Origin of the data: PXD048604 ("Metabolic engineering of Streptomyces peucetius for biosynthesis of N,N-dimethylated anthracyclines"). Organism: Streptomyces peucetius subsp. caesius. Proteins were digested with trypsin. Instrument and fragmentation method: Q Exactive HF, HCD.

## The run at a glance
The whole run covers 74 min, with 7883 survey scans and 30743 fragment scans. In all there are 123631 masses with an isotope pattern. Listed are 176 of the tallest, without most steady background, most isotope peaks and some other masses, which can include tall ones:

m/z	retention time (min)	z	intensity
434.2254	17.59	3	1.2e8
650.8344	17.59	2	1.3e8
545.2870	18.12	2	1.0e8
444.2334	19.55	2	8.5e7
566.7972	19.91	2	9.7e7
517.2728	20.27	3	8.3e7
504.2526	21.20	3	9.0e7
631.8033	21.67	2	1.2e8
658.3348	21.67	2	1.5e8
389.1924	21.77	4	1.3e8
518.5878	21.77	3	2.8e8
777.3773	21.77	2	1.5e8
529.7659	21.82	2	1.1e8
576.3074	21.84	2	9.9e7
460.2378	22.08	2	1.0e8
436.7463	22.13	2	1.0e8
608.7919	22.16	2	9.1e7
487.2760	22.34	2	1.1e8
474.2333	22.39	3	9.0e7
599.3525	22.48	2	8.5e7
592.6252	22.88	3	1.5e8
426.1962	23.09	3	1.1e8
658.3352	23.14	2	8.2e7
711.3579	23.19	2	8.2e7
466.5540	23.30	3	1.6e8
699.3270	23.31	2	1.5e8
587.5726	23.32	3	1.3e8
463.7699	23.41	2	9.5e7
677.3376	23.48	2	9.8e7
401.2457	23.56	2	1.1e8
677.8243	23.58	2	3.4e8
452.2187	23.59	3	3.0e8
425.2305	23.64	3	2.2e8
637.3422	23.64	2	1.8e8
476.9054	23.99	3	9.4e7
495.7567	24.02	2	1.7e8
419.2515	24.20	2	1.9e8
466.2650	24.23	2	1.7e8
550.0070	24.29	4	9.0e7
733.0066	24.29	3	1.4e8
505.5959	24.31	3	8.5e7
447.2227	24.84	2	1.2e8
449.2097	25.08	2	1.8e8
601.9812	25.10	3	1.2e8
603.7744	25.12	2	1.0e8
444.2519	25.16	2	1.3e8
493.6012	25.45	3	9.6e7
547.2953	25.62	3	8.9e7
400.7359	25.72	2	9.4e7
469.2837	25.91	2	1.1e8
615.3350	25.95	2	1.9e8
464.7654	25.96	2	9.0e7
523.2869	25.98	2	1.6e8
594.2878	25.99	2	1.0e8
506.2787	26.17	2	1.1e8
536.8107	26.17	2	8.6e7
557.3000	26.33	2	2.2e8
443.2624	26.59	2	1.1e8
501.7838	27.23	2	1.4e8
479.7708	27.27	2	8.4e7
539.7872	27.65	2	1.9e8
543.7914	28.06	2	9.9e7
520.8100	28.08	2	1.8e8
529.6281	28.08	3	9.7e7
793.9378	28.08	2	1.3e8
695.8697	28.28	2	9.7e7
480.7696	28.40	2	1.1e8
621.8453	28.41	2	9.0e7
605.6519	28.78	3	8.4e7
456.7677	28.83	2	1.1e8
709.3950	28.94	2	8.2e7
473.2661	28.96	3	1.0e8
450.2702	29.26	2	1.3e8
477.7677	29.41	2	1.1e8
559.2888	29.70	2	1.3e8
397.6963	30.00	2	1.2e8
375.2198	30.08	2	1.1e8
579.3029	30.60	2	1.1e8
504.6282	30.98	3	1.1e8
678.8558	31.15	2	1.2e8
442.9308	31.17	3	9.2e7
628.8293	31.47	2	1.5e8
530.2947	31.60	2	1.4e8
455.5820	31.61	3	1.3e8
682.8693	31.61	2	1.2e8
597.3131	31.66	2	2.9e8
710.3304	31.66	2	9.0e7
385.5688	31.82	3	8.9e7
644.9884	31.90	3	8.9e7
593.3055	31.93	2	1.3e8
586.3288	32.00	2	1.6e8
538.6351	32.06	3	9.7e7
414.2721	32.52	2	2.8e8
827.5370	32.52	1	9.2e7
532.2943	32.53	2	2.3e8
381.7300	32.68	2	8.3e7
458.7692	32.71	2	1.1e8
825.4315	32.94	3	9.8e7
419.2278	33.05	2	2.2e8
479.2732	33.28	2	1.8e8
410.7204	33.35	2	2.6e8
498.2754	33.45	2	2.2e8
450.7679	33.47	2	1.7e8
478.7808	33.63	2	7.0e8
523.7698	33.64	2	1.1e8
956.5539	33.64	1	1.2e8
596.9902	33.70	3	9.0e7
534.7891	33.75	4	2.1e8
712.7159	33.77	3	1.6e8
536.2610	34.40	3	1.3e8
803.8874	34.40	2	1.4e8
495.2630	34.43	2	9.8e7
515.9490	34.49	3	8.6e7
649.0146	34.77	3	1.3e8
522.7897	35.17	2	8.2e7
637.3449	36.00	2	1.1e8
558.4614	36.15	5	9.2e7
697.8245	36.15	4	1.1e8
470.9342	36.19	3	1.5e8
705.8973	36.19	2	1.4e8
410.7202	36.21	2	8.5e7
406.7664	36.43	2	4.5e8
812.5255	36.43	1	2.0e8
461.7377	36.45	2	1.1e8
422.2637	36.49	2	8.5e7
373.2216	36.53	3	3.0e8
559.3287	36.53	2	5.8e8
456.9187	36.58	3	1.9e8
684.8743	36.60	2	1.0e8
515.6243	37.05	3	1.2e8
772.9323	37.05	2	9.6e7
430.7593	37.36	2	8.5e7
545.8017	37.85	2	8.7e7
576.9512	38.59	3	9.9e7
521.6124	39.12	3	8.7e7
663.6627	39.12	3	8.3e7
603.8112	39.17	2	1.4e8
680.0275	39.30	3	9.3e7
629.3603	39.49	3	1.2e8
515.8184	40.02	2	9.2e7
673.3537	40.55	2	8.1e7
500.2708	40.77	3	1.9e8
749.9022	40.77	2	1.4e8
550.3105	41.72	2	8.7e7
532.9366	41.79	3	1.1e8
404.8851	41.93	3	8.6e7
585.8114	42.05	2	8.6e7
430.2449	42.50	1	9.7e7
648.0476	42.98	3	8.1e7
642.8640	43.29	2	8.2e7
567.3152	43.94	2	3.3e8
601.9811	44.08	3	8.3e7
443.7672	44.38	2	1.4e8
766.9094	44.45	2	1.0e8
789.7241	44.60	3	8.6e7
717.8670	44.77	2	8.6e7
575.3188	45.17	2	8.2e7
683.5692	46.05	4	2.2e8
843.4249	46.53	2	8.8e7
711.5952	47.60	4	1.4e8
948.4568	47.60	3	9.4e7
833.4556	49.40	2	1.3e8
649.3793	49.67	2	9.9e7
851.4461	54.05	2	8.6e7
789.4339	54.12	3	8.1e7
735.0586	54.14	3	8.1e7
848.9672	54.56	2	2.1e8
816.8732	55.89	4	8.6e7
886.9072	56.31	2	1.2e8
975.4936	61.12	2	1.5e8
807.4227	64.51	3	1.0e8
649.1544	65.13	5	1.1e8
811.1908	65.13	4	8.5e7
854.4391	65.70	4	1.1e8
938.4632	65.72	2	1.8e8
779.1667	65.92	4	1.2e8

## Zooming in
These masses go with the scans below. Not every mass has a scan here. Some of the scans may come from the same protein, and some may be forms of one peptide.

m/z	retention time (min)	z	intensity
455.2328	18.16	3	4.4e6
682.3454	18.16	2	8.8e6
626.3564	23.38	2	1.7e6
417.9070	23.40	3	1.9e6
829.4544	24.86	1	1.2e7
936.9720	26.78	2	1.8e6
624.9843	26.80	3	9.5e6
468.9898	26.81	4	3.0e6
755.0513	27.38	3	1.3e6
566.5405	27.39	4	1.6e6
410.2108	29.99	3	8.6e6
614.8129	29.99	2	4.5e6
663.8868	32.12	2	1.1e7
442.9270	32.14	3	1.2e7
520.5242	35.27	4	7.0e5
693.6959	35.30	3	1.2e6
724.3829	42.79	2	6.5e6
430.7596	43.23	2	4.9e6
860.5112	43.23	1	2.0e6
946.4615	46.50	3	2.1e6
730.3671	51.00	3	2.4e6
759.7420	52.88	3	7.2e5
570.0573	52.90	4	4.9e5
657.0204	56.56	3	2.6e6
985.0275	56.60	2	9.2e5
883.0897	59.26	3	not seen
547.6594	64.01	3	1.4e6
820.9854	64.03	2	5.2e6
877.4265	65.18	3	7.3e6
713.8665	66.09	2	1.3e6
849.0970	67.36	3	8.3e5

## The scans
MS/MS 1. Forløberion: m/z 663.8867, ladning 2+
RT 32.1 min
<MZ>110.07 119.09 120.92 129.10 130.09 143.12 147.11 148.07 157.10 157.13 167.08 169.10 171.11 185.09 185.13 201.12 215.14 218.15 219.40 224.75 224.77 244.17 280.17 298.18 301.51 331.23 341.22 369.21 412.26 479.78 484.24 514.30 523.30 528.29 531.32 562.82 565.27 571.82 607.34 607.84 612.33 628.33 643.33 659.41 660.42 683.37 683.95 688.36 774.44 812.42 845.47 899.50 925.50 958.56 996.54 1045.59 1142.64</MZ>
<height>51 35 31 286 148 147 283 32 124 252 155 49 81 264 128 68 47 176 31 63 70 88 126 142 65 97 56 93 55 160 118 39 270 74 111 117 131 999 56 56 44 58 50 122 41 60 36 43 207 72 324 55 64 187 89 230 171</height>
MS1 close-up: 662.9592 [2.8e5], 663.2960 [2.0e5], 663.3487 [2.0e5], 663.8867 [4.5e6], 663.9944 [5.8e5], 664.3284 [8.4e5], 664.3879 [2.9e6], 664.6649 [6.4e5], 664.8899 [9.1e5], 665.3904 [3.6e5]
Ion assignments:
mz,ion
147.11,y_1 +K
218.15,y_2 +A
331.23,y_3 +L
531.32,y_5 +AE
659.41,y_6 +K
774.44,y_7 +D
845.47,y_8 +A
958.56,y_9 +L
479.78,y_9++
1045.59,y_10 +S
523.30,y_10++
1142.64,y_11 +P
571.82,y_11++
607.34,y_12++ +A
185.13,b_2 +LA
369.21,b_4 +PS
996.54,b_10
129.10,y_1-H2O
130.09,y_1-NH3
201.12,y_2-NH3
514.30,y_5-NH3
562.82,y_11-H2O++
157.13,a_2
341.22,a_4
157.10,PS-CO internal
167.08,PS-H2O internal
169.10,AP internal
185.09,PS internal
280.17,PSL-H2O internal
298.18,PSL internal
484.24,PSLAD internal
612.33,PSLADK internal
607.84,y_12++ 13C
Rank 1: LAPSLADKAELAK [99%]

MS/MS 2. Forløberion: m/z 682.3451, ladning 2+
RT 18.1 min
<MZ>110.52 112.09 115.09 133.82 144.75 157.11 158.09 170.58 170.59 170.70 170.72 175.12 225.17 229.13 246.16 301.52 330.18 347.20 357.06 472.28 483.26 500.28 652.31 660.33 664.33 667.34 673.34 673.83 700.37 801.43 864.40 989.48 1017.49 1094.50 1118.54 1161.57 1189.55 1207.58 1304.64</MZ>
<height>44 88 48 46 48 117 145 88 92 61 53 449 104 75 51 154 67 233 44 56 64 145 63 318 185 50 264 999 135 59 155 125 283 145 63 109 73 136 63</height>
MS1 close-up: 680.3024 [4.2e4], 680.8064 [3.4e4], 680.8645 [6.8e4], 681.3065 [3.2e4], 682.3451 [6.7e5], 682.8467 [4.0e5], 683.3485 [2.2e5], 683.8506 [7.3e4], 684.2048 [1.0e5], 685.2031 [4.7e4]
Ion assignments:
mz,ion
175.12,y_1 +R
246.16,y_2 +A
347.20,y_3 +T
664.33,y_6 +TSE
864.40,y_8 +AE
1094.50,y_10 +TE
1207.58,y_11 +L
500.28,b_4
700.37,b_6 +AE
1017.49,b_9 +TSE
1118.54,b_10 +T
157.11,y_1-H2O
158.09,y_1-NH3
229.13,y_2-NH3
330.18,y_3-NH3
483.26,b_4-NH3
673.34,precursor-H2O++
673.83,precursor-NH3++
112.09,immonium R-NH3
Rank 1: RLTEAETSETAR [99%]

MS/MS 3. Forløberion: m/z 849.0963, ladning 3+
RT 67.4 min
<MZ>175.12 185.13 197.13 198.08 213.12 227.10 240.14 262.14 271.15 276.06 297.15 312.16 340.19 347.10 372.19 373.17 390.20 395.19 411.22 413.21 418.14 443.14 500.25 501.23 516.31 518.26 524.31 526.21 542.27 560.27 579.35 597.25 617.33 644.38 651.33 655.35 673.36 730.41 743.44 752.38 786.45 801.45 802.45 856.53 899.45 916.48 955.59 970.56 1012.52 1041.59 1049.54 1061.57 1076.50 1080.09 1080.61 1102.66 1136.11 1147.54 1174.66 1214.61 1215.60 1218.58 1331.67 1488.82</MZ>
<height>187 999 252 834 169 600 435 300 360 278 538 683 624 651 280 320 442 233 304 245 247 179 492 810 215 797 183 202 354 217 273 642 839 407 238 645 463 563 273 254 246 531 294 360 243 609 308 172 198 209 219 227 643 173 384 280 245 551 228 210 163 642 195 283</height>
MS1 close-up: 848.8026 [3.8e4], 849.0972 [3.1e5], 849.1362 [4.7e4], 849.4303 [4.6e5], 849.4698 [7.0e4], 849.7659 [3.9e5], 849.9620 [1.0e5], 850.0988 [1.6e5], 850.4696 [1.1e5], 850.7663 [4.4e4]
Ion assignments:
mz,ion
262.14,y_2 +DK
390.20,y_3 +Q
518.26,y_4 +Q
617.33,y_5 +V
730.41,y_6 +L
801.45,y_7 +A
916.48,y_8 +D
1076.50,y_9 +C[Carbamidomethyl]
1147.54,y_10 +A
1218.58,y_11 +A
1331.67,y_12 +I
185.13,b_2 +LA
542.27,b_5 +MPE
655.35,b_6 +L
1214.61,b_11
372.19,y_3-H2O
373.17,y_3-NH3
500.25,y_4-H2O
501.23,y_4-NH3
899.45,y_8-NH3
1049.54,b_10-H2O
197.13,PV internal
227.10,PE internal
276.06,C[Carbamidomethyl]D internal
312.16,PVD internal
340.19,PEL internal
347.10,AC[Carbamidomethyl]D internal
413.21,PVDT internal
418.14,AAC[Carbamidomethyl]D internal
560.27,PVDTF internal
651.33,PELPVD internal
673.36,PVDTFI internal
Rank 1: LAMPELPVDTFIAAC[Carbamidomethyl]DALVQQDK [99%]

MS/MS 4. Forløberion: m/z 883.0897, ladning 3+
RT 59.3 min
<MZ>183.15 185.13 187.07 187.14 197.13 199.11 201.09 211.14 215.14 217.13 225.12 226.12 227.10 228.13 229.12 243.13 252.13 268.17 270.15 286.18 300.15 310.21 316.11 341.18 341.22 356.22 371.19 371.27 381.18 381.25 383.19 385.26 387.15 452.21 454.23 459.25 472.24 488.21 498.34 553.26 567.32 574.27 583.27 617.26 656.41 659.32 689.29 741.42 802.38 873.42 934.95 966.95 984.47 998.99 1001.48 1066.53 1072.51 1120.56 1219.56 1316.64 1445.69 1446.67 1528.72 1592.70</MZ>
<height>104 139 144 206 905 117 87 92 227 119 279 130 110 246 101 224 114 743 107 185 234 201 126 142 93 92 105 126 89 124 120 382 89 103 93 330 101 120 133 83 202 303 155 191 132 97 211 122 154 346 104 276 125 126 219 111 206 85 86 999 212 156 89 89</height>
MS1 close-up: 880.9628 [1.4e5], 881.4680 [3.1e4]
Ion assignments:
mz,ion
459.25,y_3 +FHR
574.27,y_4 +D
689.29,y_5 +D
802.38,y_6 +L
873.42,y_7 +A
1001.48,y_8 +Q
1072.51,y_9 +A
1219.56,y_10 +F
1316.64,y_11 +P
1445.69,y_12 +E
1592.70,y_13 +M[Oxidation]
966.95,y_17++
215.14,b_2 +LT
286.18,b_3 +A
984.47,y_8-NH3
1528.72,y_13-CH4SO
934.95,y_17-CH4SO++
197.13,b_2-H2O
268.17,b_3-H2O
381.25,b_4-H2O
567.32,b_6-H2O
187.14,a_2
185.13,AI internal
187.07,DA internal
199.11,PT internal
201.09,AE internal
227.10,EP internal
229.12,ID internal
252.13,PTA-H2O internal
270.15,PTA internal
300.15,AID internal
316.11,DAE internal
341.18,PTAA internal
371.19,AIDA internal
617.26,PTAAM[Oxidation]E internal
Rank 1: LTAIDAEPTAAM[Oxidation]EPFAQALDDFHR isolated at M+1 [99%]

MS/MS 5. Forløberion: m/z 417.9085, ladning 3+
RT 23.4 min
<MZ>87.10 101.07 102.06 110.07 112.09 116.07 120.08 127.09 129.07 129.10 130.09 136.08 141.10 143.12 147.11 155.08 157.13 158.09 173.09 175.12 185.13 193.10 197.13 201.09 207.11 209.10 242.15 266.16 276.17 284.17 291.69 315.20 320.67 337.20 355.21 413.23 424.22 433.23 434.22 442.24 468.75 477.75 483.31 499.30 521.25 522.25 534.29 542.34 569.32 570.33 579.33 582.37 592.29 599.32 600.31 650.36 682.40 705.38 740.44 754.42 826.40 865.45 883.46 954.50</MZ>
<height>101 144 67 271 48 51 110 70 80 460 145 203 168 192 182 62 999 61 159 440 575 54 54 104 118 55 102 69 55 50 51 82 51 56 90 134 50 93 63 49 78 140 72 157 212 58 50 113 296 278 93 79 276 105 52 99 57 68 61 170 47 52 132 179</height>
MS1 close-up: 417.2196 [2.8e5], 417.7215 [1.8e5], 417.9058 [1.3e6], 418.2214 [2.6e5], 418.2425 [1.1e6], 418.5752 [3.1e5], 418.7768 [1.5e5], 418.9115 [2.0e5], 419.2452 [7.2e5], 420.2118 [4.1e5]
Ion assignments:
mz,ion
147.11,y_1 +K
284.17,y_2 +H
355.21,y_3 +A
483.31,y_4 +K
582.37,y_5 +V
291.69,y_5++
754.42,y_7 +GD
883.46,y_8 +E
442.24,y_8++
954.50,y_9 +A
477.75,y_9++
534.29,y_10++ +I
185.13,b_2 +LA
129.10,y_1-H2O
130.09,y_1-NH3
266.16,y_2-H2O
337.20,y_3-H2O
865.45,y_8-H2O
433.23,y_8-H2O++
468.75,y_9-H2O++
157.13,a_2
102.06,immonium E
110.07,immonium H
Rank 1: LAIAEGDVKAHK [99%]

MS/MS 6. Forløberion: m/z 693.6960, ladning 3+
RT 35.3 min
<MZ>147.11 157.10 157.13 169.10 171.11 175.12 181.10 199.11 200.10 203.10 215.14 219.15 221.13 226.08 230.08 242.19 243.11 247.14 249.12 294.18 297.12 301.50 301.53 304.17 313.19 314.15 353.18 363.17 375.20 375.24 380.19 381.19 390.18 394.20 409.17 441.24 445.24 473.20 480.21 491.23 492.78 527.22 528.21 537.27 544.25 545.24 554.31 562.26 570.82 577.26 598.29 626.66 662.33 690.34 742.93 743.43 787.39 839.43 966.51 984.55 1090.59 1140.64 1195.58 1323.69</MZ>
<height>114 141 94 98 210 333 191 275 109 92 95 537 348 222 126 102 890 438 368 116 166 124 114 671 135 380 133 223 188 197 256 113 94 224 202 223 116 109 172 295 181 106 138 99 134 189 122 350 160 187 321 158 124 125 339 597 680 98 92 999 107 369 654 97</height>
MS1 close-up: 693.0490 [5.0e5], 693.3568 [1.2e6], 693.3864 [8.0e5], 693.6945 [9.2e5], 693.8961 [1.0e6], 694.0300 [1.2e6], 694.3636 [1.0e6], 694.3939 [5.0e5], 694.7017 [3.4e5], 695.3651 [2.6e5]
Ion assignments:
mz,ion
175.12,y_1 +R
304.17,y_2 +E
375.20,y_3 +A
577.26,y_5 +SD
690.34,y_6 +L
787.39,y_7 +P
394.20,y_7++
1195.58,y_11
598.29,y_11++
1323.69,y_12 +K
662.33,y_12++
203.10,b_2 +TT
473.20,y_4-NH3
313.19,KPS internal
441.24,PTIE internal
554.31,PTIEL internal
Rank 1: TTPTIELKPSSHPLSDAER [99%]

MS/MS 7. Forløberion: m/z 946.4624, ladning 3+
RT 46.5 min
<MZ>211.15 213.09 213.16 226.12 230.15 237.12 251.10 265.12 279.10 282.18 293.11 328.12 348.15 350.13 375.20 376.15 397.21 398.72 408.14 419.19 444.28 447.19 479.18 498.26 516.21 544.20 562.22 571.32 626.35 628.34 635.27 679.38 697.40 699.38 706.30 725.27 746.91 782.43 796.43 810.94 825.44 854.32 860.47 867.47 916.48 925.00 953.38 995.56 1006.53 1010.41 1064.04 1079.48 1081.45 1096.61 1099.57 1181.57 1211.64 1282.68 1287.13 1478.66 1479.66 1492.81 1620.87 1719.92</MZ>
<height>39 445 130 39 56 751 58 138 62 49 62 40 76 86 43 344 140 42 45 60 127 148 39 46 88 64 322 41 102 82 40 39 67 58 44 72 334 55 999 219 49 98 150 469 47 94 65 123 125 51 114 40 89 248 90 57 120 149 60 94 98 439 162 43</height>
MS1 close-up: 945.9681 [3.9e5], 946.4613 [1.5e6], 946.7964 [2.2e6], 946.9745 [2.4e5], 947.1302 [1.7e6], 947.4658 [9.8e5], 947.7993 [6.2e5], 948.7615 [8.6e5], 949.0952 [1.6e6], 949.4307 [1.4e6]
Ion assignments:
mz,ion
375.20,y_3 +AER
571.32,y_5 +PV
628.34,y_6 +G
699.38,y_7 +A
796.43,y_8 +P
398.72,y_8++
867.47,y_9 +A
995.56,y_10 +K
1096.61,y_11 +T
1211.64,y_12 +D
1282.68,y_13 +A
1492.81,y_15 +PI
746.91,y_15++
782.43,y_16++ +A
1620.87,y_17 +G
810.94,y_17++
860.47,y_18++ +V
925.00,y_19++ +E
1006.53,y_20++ +Y
1064.04,y_21++ +D
1099.57,y_22++ +A
1287.13,y_25++ +PDY
265.12,b_2 +TY
916.48,y_19-NH3++
237.12,a_2
211.15,PI internal
213.09,PD internal
226.12,GAP internal
230.15,TK internal
251.10,DY-CO internal
279.10,DY internal
282.18,API internal
293.11,YE internal
350.13,DYA internal
376.15,YPD internal
397.21,PIAD internal
408.14,DYE internal
447.19,PDYA internal
479.18,ADYE internal
562.22,PDYAD internal
626.35,PIADTK internal
725.27,PDYADY internal
Rank 1: TYPDYADYEVGAPIADTKAPAGPVAER [99%]

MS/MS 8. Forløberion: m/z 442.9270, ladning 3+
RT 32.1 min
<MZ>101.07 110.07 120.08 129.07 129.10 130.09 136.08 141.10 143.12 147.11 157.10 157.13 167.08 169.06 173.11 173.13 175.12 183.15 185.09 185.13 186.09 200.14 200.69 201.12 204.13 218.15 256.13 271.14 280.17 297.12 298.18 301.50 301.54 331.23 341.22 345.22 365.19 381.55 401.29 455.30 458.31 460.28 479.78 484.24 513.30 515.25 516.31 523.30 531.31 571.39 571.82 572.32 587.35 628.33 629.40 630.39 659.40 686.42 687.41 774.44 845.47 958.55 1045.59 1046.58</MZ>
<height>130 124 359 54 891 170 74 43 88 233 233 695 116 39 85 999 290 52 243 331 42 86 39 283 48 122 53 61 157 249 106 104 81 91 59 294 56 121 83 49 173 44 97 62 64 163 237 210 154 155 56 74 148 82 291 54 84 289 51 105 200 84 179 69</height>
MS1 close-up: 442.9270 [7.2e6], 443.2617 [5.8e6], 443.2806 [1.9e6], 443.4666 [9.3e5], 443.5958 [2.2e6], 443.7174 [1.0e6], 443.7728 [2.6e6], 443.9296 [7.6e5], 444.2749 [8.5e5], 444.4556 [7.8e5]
Same neutral mass as scan 1, at another charge and at about the same time. The peaks in common include that scan's y_6, y_7, y_8, y_9, y_9++, y_10, y_10++ and y_11++.
Ion assignments:
mz,ion
147.11,y_1 +K
218.15,y_2 +A
331.23,y_3 +L
460.28,y_4 +E
531.31,y_5 +A
659.40,y_6 +K
774.44,y_7 +D
845.47,y_8 +A
958.55,y_9 +L
479.78,y_9++
1045.59,y_10 +S
523.30,y_10++
571.82,y_11++ +P
381.55,y_11+++
185.13,b_2 +LA
129.10,y_1-H2O
130.09,y_1-NH3
200.14,y_2-H2O
201.12,y_2-NH3
513.30,y_5-H2O
157.13,a_2
256.13,APS internal
280.17,PSL-H2O internal
298.18,PSL internal
484.24,PSLAD internal
572.32,y_11++ 13C
Rank 1: LAPSLADKAELAK [99%]

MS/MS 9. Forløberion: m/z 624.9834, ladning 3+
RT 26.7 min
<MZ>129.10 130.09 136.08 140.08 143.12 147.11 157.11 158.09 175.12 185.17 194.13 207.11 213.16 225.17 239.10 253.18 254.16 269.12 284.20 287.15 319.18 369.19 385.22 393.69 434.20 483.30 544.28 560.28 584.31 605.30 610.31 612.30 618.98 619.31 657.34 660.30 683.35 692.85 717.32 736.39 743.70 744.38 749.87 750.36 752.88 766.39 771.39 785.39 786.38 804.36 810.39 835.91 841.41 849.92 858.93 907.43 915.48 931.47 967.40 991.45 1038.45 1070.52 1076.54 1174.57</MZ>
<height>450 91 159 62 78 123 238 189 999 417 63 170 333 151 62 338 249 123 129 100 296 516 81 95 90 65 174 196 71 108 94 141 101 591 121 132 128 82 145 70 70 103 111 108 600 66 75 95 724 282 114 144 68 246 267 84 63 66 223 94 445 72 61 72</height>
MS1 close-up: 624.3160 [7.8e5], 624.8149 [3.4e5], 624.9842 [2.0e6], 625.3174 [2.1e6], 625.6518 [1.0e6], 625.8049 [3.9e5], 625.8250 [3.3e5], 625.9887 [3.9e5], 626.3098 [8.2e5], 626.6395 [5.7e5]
Ion assignments:
mz,ion
175.12,y_1 +R
560.28,y_5
786.38,y_7 +PE
393.69,y_7++
752.88,y_14++
810.39,y_15++ +D
858.93,y_16++ +P
254.16,b_2 +RP
369.19,b_3 +D
612.30,b_6 +GSV
683.35,b_7 +A
931.47,b_9 +TF
544.28,b_10++ +R
657.34,b_12++ +PE
692.85,b_13++ +A
749.87,b_14++ +N
785.39,b_15++ +A
849.92,b_16++ +E
157.11,y_1-H2O
158.09,y_1-NH3
766.39,b_8-H2O
841.41,b_16-NH3++
584.31,a_6
618.98,precursor-H2O+++
619.31,precursor-NH3+++
Rank 1: RPDGSVATFRPEANAER [99%]

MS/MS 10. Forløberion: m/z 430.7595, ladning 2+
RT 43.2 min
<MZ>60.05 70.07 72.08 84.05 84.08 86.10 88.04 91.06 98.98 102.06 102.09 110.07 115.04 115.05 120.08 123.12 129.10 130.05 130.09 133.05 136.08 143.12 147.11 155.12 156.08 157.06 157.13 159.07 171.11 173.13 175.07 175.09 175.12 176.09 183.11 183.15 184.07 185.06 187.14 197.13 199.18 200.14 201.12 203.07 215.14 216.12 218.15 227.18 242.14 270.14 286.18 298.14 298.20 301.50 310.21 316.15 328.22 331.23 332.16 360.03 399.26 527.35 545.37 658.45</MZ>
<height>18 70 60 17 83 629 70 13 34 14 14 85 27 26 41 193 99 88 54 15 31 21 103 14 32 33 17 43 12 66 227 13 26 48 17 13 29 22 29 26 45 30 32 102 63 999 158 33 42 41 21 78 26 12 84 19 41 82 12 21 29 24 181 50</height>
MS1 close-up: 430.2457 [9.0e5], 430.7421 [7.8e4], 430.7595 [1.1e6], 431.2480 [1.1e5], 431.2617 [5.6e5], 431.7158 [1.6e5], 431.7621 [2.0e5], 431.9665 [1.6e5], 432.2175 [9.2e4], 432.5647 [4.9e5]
Ion assignments:
mz,ion
147.11,y_1 +K
218.15,y_2 +A
331.23,y_3 +L
545.37,y_5 +LT
658.45,y_6 +L
203.07,b_2 +DS
316.15,b_3 +L
129.10,y_1-H2O
130.09,y_1-NH3
200.14,y_2-H2O
201.12,y_2-NH3
527.35,y_5-H2O
185.06,b_2-H2O
298.14,b_3-H2O
88.04,a_1
175.07,a_2
286.18,TLA internal
310.21,LLT-H2O internal
328.22,LLT internal
399.26,LTLA internal
60.05,immonium S
84.08,immonium K-NH3
86.10,immonium L/I
Rank 1: DSLLTLAK [99%]

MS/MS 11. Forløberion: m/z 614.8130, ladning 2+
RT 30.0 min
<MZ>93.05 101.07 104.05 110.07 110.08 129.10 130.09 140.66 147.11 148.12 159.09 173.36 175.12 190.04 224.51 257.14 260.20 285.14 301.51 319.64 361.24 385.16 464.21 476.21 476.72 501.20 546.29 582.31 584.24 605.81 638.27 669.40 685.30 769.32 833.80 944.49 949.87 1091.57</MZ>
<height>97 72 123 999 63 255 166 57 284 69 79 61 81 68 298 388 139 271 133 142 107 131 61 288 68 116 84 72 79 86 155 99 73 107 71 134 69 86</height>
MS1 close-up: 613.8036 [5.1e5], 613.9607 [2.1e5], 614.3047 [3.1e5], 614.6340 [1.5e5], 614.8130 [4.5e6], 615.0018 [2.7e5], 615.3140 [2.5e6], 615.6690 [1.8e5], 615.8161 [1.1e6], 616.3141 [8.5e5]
Ion assignments:
mz,ion
147.11,y_1 +K
260.20,y_2 +I
361.24,y_3 +T
944.49,y_8
1091.57,y_9 +F
546.29,y_9++
285.14,b_2 +HF
501.20,b_4 +TD
638.27,b_5 +H
319.64,b_5++
769.32,b_6 +M
385.16,b_6++
129.10,y_1-H2O
130.09,y_1-NH3
476.21,b_8-H2O++
257.14,a_2
605.81,precursor-H2O++
104.05,immonium M
110.07,immonium H
148.12,y_1 13C
Rank 1: HFTDHMVTIK [99%]

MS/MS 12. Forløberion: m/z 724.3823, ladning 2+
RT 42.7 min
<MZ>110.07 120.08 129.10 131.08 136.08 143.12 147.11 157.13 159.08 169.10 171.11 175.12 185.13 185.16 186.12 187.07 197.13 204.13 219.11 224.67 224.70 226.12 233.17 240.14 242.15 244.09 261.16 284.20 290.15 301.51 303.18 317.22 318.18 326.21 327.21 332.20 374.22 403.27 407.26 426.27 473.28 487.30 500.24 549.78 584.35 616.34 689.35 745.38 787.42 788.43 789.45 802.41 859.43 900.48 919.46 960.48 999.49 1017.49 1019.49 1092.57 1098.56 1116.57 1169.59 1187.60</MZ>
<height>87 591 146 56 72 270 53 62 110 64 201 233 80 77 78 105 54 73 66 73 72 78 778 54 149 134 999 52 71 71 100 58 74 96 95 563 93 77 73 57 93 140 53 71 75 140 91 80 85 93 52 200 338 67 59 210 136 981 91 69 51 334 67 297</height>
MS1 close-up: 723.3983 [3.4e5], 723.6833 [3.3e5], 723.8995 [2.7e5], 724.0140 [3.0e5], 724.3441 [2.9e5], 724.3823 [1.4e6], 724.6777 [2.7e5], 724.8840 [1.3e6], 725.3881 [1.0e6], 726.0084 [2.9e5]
Ion assignments:
mz,ion
175.12,y_1 +R
303.18,y_3 +GA
374.22,y_4 +A
487.30,y_5 +L
616.34,y_6 +E
745.38,y_7 +E
802.41,y_8 +G
859.43,y_9 +G
960.48,y_10 +T
1017.49,y_11 +G
1116.57,y_12 +V
1187.60,y_13 +A
261.16,b_2 +FL
332.20,b_3 +A
999.49,y_11-H2O
500.24,y_11-H2O++
1098.56,y_12-H2O
549.78,y_12-H2O++
1169.59,y_13-H2O
233.17,a_2
131.08,GT-CO internal
143.12,AV-CO internal
157.13,LA-CO internal
159.08,GT internal
171.11,AV internal
185.13,LA internal
187.07,GE internal
242.15,LAG internal
244.09,GGE internal
284.20,LAV internal
120.08,immonium F
Rank 1: FLAVGTGGEELAGAR [99%]

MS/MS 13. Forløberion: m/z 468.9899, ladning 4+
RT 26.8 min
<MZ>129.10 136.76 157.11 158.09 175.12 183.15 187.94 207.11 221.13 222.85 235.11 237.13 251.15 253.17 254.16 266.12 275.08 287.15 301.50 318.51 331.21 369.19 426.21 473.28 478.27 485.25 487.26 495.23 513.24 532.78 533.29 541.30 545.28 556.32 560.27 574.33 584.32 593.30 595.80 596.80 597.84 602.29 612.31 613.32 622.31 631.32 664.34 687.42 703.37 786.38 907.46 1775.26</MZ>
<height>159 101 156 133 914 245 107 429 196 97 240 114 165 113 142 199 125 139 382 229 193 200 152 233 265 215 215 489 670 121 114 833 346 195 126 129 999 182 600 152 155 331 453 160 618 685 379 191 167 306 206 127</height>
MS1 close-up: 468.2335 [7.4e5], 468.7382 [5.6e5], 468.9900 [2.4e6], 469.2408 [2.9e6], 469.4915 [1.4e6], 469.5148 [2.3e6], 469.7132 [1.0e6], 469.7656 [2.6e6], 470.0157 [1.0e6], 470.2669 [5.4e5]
The same neutral mass as scan 9, in a different charge state and at about the same time. Shared peaks include scan 9's b_2, b_3, b_6, y_1, y_5 and y_7.
Ion assignments:
mz,ion
175.12,y_1 +R
560.27,y_5
786.38,y_7 +PE
545.28,y_9++ +FR
595.80,y_10++ +T
631.32,y_11++ +A
254.16,b_2 +RP
369.19,b_3 +D
426.21,b_4 +G
513.24,b_5 +S
612.31,b_6 +V
157.11,y_1-H2O
158.09,y_1-NH3
622.31,y_11-H2O++
237.13,b_2-NH3
495.23,b_5-H2O
485.25,a_5
584.32,a_6
Rank 1: RPDGSVATFRPEANAER [99%]

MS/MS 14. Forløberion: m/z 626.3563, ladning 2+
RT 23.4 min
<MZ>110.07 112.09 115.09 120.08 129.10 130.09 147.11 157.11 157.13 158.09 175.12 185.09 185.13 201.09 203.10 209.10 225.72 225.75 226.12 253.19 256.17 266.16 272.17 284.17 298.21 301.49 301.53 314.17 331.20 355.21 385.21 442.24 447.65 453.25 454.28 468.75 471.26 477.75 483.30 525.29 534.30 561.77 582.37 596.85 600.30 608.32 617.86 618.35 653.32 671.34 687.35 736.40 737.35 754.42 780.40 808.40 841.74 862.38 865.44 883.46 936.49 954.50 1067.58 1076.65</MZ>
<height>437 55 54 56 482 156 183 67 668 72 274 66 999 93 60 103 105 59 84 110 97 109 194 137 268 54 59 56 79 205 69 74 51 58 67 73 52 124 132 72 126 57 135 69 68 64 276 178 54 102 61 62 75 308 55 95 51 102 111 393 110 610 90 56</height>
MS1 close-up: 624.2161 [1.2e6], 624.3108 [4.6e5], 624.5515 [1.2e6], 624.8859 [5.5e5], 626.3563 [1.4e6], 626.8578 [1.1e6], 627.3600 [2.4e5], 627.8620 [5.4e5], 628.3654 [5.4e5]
Same neutral mass as scan 5, at another charge and at about the same time. Shared peaks include that scan's y_4, y_5, y_7, y_8, y_8++, y_9, y_9++ and y_10++.
Ion assignments:
mz,ion
147.11,y_1 +K
284.17,y_2 +H
355.21,y_3 +A
483.30,y_4 +K
582.37,y_5 +V
754.42,y_7 +GD
883.46,y_8 +E
442.24,y_8++
954.50,y_9 +A
477.75,y_9++
1067.58,y_10 +I
534.30,y_10++
185.13,b_2 +LA
298.21,b_3 +I
129.10,y_1-H2O
130.09,y_1-NH3
266.16,y_2-H2O
736.40,y_7-H2O
936.49,y_9-H2O
468.75,y_9-H2O++
525.29,y_10-H2O++
157.13,a_2
201.09,AE internal
209.10,AH internal
256.17,AIA internal
314.17,IAE internal
385.21,AIAE internal
110.07,immonium H
Rank 1: LAIAEGDVKAHK [99%]

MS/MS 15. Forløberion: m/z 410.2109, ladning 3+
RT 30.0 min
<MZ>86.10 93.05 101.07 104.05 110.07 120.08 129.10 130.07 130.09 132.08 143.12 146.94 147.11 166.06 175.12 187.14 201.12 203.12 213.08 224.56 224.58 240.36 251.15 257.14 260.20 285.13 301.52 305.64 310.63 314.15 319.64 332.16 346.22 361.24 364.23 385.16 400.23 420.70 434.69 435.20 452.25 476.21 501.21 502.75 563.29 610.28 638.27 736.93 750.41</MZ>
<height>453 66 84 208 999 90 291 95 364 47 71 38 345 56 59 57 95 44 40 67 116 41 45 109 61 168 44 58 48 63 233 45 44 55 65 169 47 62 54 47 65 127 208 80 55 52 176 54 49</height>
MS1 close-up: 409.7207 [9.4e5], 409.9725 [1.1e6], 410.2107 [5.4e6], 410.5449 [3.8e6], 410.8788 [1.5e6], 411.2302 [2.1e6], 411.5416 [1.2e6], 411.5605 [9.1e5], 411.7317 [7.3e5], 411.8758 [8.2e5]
Same neutral mass as scan 11, in a different charge state and at about the same time. The peaks in common include that scan's b_2, b_4, b_5, b_5++, b_6++, y_1, y_2 and y_3.
Ion assignments:
mz,ion
147.11,y_1 +K
260.20,y_2 +I
361.24,y_3 +T
285.13,b_2 +HF
501.21,b_4 +TD
638.27,b_5 +H
319.64,b_5++
385.16,b_6++ +M
434.69,b_7++ +V
129.10,y_1-H2O
130.09,y_1-NH3
310.63,b_5-H2O++
476.21,b_8-H2O++
257.14,a_2
610.28,a_5
201.12,VT internal
314.15,MVT-H2O internal
332.16,MVT internal
86.10,immonium L/I
104.05,immonium M
110.07,immonium H
120.08,immonium F
Rank 1: HFTDHMVTIK [99%]

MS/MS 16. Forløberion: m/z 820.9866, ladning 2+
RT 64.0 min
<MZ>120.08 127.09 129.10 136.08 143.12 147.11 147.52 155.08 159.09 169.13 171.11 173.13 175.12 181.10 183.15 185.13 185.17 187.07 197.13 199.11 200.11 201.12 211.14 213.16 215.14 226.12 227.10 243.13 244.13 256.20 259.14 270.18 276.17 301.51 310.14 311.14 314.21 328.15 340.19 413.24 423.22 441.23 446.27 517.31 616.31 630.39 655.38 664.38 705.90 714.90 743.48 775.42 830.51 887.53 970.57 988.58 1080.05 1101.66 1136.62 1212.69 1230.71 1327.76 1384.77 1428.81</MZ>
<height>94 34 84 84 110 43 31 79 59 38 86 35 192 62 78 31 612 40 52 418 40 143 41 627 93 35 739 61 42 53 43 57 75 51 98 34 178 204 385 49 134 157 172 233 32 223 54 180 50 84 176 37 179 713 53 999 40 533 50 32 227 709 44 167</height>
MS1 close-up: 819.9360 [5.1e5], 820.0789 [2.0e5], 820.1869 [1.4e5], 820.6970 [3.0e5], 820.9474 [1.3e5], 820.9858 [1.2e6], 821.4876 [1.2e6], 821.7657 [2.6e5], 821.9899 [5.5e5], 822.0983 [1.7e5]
Ion assignments:
mz,ion
175.12,y_1 +R
276.17,y_2 +T
446.27,y_4 +GI
517.31,y_5 +A
630.39,y_6 +L
743.48,y_7 +L
830.51,y_8 +S
887.53,y_9 +G
988.58,y_10 +T
1101.66,y_11 +L
1230.71,y_12 +E
1327.76,y_13 +P
664.38,y_13++
1428.81,y_14 +T
714.90,y_14++
213.16,b_2 +IV
314.21,b_3 +T
259.14,y_2-NH3
970.57,y_10-H2O
1212.69,y_12-H2O
655.38,y_13-H2O++
705.90,y_14-H2O++
185.17,a_2
143.12,GI-CO internal
171.11,GI internal
173.13,VT-CO internal
181.10,TP-H2O internal
185.13,LA internal
197.13,LT-H2O internal
199.11,TP internal
201.12,VT internal
215.14,LT internal
227.10,PE internal
243.13,EL internal
310.14,TPE-H2O internal
328.15,TPE internal
340.19,PEL internal
441.23,TPEL internal
Rank 1: IVTPELTGSLLAGITR [99%]

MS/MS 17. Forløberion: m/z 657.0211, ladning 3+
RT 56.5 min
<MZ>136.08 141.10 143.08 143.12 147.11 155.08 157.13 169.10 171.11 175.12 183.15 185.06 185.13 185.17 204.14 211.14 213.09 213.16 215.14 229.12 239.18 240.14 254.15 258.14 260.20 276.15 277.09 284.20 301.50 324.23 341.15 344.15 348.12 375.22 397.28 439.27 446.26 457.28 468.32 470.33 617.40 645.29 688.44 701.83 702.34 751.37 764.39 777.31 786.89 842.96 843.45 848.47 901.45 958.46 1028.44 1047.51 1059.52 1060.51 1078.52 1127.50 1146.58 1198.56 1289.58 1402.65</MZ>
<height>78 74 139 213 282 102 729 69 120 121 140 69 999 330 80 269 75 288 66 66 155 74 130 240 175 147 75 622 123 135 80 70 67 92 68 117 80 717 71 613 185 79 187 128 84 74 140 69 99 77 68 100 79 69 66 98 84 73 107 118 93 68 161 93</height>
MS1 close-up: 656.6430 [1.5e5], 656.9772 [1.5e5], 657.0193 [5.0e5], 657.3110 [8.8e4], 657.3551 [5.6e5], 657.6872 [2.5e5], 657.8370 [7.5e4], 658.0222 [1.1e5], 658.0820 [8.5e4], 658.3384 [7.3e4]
Ion assignments:
mz,ion
147.11,y_1 +K
276.15,y_2 +E
375.22,y_3 +V
446.26,y_4 +A
764.39,y_7 +GNF
901.45,y_8 +H
958.46,y_9 +G
1059.52,y_10 +T
1289.58,y_12 +DD
645.29,y_12++
1402.65,y_13 +L
701.83,y_13++
751.37,y_14++ +V
786.89,y_15++ +A
185.13,b_2 +AL
284.20,b_3 +V
397.28,b_4 +L
468.32,b_5 +A
258.14,y_2-H2O
157.13,a_2
143.12,AV-CO internal
171.11,AV internal
185.17,LV-CO internal
213.16,LV internal
229.12,LD internal
344.15,LDD internal
Rank 1: ALVLAVLDDTGHGNFAVEK [99%]

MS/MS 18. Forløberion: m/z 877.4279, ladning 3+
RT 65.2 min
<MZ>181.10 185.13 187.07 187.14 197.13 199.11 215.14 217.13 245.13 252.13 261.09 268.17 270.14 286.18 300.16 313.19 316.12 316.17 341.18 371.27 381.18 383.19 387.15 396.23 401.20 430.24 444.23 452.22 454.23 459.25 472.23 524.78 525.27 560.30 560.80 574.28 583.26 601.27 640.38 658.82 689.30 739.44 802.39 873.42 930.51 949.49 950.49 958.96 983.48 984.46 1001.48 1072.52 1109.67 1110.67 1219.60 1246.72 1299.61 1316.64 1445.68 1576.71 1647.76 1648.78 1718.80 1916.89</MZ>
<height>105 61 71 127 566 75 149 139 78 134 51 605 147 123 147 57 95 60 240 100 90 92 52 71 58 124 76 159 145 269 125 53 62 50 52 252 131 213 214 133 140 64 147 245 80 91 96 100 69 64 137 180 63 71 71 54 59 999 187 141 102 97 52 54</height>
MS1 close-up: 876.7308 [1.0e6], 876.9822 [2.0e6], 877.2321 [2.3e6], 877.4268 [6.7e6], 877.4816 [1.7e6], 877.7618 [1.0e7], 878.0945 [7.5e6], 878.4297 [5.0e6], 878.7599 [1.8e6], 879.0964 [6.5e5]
Ion assignments:
mz,ion
459.25,y_3 +FHR
574.28,y_4 +D
689.30,y_5 +D
802.39,y_6 +L
873.42,y_7 +A
1001.48,y_8 +Q
1072.52,y_9 +A
1316.64,y_11 +PF
658.82,y_11++
1445.68,y_12 +E
1576.71,y_13 +M
1647.76,y_14 +A
1718.80,y_15 +A
1916.89,y_17 +PT
958.96,y_17++
215.14,b_2 +LT
286.18,b_3 +A
983.48,y_8-H2O
984.46,y_8-NH3
1299.61,y_11-NH3
197.13,b_2-H2O
268.17,b_3-H2O
187.14,a_2
181.10,PT-H2O internal
185.13,AI internal
187.07,DA internal
199.11,PT internal
217.13,PF-CO internal
245.13,PF internal
252.13,PTA-H2O internal
261.09,ME internal
270.14,PTA internal
300.16,AID internal
313.19,QAL internal
316.12,DAE internal
316.17,PFA internal
341.18,PTAA internal
401.20,TAID internal
444.23,PFAQ internal
601.27,PTAAME internal
Rank 1: LTAIDAEPTAAMEPFAQALDDFHR [99%]

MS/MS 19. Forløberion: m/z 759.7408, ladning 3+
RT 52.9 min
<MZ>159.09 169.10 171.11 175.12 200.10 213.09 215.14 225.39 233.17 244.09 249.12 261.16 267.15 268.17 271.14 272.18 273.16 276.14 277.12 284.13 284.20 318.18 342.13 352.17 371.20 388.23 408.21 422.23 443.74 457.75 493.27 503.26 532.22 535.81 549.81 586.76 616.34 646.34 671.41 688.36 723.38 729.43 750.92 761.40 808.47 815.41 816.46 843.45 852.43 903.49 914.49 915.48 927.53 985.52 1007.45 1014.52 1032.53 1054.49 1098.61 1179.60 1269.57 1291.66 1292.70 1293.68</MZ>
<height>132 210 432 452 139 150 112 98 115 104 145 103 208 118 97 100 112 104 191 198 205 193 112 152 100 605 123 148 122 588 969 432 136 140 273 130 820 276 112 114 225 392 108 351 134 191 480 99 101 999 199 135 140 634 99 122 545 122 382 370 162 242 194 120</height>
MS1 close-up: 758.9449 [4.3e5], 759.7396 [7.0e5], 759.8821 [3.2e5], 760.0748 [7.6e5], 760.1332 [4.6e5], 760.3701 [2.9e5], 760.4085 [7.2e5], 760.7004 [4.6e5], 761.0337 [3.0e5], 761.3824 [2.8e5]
Ion assignments:
mz,ion
175.12,y_1 +R
388.23,y_3 +NV
503.26,y_4 +D
616.34,y_5 +L
729.43,y_6 +L
816.46,y_7 +S
903.49,y_8 +S
1032.53,y_9 +E
1179.60,y_10 +F
171.11,b_2 +AV
284.20,b_3 +L
843.45,b_8
422.23,b_8++
914.49,b_9 +A
457.75,b_9++
985.52,b_10 +A
493.27,b_10++
1098.61,b_11 +L
549.81,b_11++
1014.52,y_9-H2O
233.17,LF-CO internal
249.12,FE-CO internal
261.16,LF internal
277.12,FE internal
Rank 1: AVLVAHHDAALFESSLLDNVR [99%]

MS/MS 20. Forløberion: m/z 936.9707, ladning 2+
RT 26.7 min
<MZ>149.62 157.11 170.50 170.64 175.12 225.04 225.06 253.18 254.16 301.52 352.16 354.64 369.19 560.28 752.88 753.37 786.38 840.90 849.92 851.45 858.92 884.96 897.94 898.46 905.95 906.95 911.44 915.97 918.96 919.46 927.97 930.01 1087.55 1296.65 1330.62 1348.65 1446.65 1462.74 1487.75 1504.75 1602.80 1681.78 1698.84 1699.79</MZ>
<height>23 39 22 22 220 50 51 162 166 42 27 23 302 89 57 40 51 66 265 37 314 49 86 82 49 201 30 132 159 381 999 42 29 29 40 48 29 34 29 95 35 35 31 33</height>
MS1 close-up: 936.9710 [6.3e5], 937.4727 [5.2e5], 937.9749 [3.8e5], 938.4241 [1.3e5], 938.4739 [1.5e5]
The same neutral mass as scan 9, at another charge and at about the same time. Recurring here: scan 9's b_2, b_3, b_16++, y_1, y_5, y_7, y_14++ and y_16++.
Ion assignments:
mz,ion
175.12,y_1 +R
560.28,y_5
786.38,y_7 +PE
1504.75,y_14
752.88,y_14++
858.92,y_16++ +PD
254.16,b_2 +RP
369.19,b_3 +D
1087.55,b_10
1698.84,b_16
849.92,b_16++
157.11,y_1-H2O
1699.79,y_16-NH3
352.16,b_3-NH3
1296.65,b_12-NH3
1681.78,b_16-NH3
840.90,b_16-H2O++
927.97,precursor-H2O++
Rank 1: RPDGSVATFRPEANAER [90%]

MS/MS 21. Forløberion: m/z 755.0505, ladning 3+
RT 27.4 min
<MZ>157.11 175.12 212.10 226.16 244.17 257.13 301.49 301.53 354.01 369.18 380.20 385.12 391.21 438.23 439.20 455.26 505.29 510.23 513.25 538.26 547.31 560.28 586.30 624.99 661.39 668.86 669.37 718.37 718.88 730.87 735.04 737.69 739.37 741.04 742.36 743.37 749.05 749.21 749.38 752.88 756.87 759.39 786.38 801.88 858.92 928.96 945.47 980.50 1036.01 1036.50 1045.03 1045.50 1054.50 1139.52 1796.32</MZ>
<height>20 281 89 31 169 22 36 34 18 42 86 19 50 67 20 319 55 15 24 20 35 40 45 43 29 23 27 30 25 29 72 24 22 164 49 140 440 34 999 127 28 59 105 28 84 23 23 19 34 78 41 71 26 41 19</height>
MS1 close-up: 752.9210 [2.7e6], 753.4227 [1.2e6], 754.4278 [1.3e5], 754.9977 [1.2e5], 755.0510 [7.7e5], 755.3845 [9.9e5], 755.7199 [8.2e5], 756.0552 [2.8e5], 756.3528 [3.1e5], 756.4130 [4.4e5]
Against scan 13, the neutral mass is about 390.20 Da heavier. Shared peaks include scan 13's y_1, y_5 and y_7. Moved by the same mass: scan 13's b_3 to 759.39 (b_6 here).
Ion assignments:
mz,ion
175.12,y_1 +R
560.28,y_5
786.38,y_7 +PE
752.88,y_14++
858.92,y_16++ +PD
391.21,b_3 +AYR
547.31,b_4 +R
759.39,b_6 +PD
380.20,b_6++
980.50,b_18++
1045.03,b_19++ +E
157.11,y_1-H2O
801.88,y_15-NH3++
742.36,b_6-NH3
730.87,b_13-NH3++
1036.01,b_19-H2O++
1036.50,b_19-NH3++
749.05,precursor-H2O+++
749.38,precursor-NH3+++
Rank 1: AYRRPDGSVATFRPEANAER [90%]

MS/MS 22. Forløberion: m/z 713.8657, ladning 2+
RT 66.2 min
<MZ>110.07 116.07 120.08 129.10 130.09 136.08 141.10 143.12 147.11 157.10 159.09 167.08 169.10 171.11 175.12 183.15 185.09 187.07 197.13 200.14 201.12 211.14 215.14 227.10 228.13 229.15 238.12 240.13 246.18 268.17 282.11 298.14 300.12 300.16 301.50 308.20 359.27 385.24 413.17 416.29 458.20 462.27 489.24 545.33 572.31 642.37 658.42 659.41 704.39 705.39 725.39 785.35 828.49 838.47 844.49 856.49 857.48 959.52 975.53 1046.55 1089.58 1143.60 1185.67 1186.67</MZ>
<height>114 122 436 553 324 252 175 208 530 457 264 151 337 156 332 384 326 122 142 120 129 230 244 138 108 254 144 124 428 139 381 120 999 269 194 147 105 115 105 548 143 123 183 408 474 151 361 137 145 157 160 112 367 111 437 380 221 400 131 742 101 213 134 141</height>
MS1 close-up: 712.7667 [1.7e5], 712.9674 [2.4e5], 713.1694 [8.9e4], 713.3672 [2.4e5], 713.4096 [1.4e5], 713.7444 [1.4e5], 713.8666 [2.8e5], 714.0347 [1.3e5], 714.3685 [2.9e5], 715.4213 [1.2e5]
Ion assignments:
mz,ion
147.11,y_1 +K
246.18,y_2 +V
359.27,y_3 +L
416.29,y_4 +G
545.33,y_5 +E
658.42,y_6 +L
844.49,y_7 +W
959.52,y_8 +D
1046.55,y_9 +S
1143.60,y_10 +P
572.31,y_10++
129.10,y_1-H2O
130.09,y_1-NH3
229.15,y_2-NH3
185.09,a_2
282.11,PSD-H2O internal
300.12,PSD internal
300.16,LEG internal
159.09,immonium W
Rank 1: [Gln->pyro-Glu]-QTAPSDWLEGLVK [99%]

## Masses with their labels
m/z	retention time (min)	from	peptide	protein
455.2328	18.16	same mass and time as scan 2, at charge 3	RLTEAETSETAR	-
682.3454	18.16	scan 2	RLTEAETSETAR	-
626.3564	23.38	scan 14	LAIAEGDVKAHK	-
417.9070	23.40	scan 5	LAIAEGDVKAHK	-
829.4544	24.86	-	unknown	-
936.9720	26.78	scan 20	RPDGSVATFRPEANAER	branched-chain-amino-acid transaminase (A0ABY6IF85)
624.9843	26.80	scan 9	RPDGSVATFRPEANAER	branched-chain-amino-acid transaminase (A0ABY6IF85)
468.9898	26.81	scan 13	RPDGSVATFRPEANAER	branched-chain-amino-acid transaminase (A0ABY6IF85)
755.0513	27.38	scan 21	AYRRPDGSVATFRPEANAER	branched-chain-amino-acid transaminase (A0ABY6IF85)
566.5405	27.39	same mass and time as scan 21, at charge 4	AYRRPDGSVATFRPEANAER	branched-chain-amino-acid transaminase (A0ABY6IF85)
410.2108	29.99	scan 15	HFTDHMVTIK	branched-chain-amino-acid transaminase (A0ABY6IF85)
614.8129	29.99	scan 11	HFTDHMVTIK	branched-chain-amino-acid transaminase (A0ABY6IF85)
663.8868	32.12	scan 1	LAPSLADKAELAK	Ferritin-like domain-containing protein (A0ABY6IB73)
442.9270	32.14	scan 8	LAPSLADKAELAK	Ferritin-like domain-containing protein (A0ABY6IB73)
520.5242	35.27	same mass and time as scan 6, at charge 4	TTPTIELKPSSHPLSDAER	branched-chain-amino-acid transaminase (A0ABY6IF85)
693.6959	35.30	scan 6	TTPTIELKPSSHPLSDAER	branched-chain-amino-acid transaminase (A0ABY6IF85)
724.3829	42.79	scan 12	FLAVGTGGEELAGAR	-
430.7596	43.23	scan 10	DSLLTLAK	branched-chain-amino-acid transaminase (A0ABY6IF85)
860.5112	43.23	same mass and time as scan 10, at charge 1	DSLLTLAK	branched-chain-amino-acid transaminase (A0ABY6IF85)
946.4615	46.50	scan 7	TYPDYADYEVGAPIADTKAPAGPVAER	-
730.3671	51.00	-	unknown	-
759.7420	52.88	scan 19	AVLVAHHDAALFESSLLDNVR	-
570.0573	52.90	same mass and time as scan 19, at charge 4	AVLVAHHDAALFESSLLDNVR	-
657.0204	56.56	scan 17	ALVLAVLDDTGHGNFAVEK	Ferritin-like domain-containing protein (A0ABY6IB73)
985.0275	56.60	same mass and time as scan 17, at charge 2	ALVLAVLDDTGHGNFAVEK	Ferritin-like domain-containing protein (A0ABY6IB73)
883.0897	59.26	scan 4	LTAIDAEPTAAM[Oxidation]EPFAQALDDFHR isolated at M+1	Ferritin-like domain-containing protein (A0ABY6IB73)
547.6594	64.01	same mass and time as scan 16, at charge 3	IVTPELTGSLLAGITR	branched-chain-amino-acid transaminase (A0ABY6IF85)
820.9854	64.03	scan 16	IVTPELTGSLLAGITR	branched-chain-amino-acid transaminase (A0ABY6IF85)
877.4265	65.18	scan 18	LTAIDAEPTAAMEPFAQALDDFHR	Ferritin-like domain-containing protein (A0ABY6IB73)
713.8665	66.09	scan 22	[Gln->pyro-Glu]-QTAPSDWLEGLVK	Ferritin-like domain-containing protein (A0ABY6IB73)
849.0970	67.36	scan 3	LAMPELPVDTFIAAC[Carbamidomethyl]DALVQQDK	branched-chain-amino-acid transaminase (A0ABY6IF85)

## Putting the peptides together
- Scans 1, 4, 8, 17, 18 and 22: 4 peptides of Ferritin-like domain-containing protein (OGH68_24130, A0ABY6IB73). These scans cover residues 58-70, 86-122 and 147-165 of its 244 residues.
- Scans 3, 6, 9, 10, 11, 13, 15, 16, 20 and 21: 7 peptides of branched-chain-amino-acid transaminase (OGH68_26125, A0ABY6IF85). These scans cover residues 2-20, 32-41, 80-99, 107-129 and 258-281 of its 368 residues.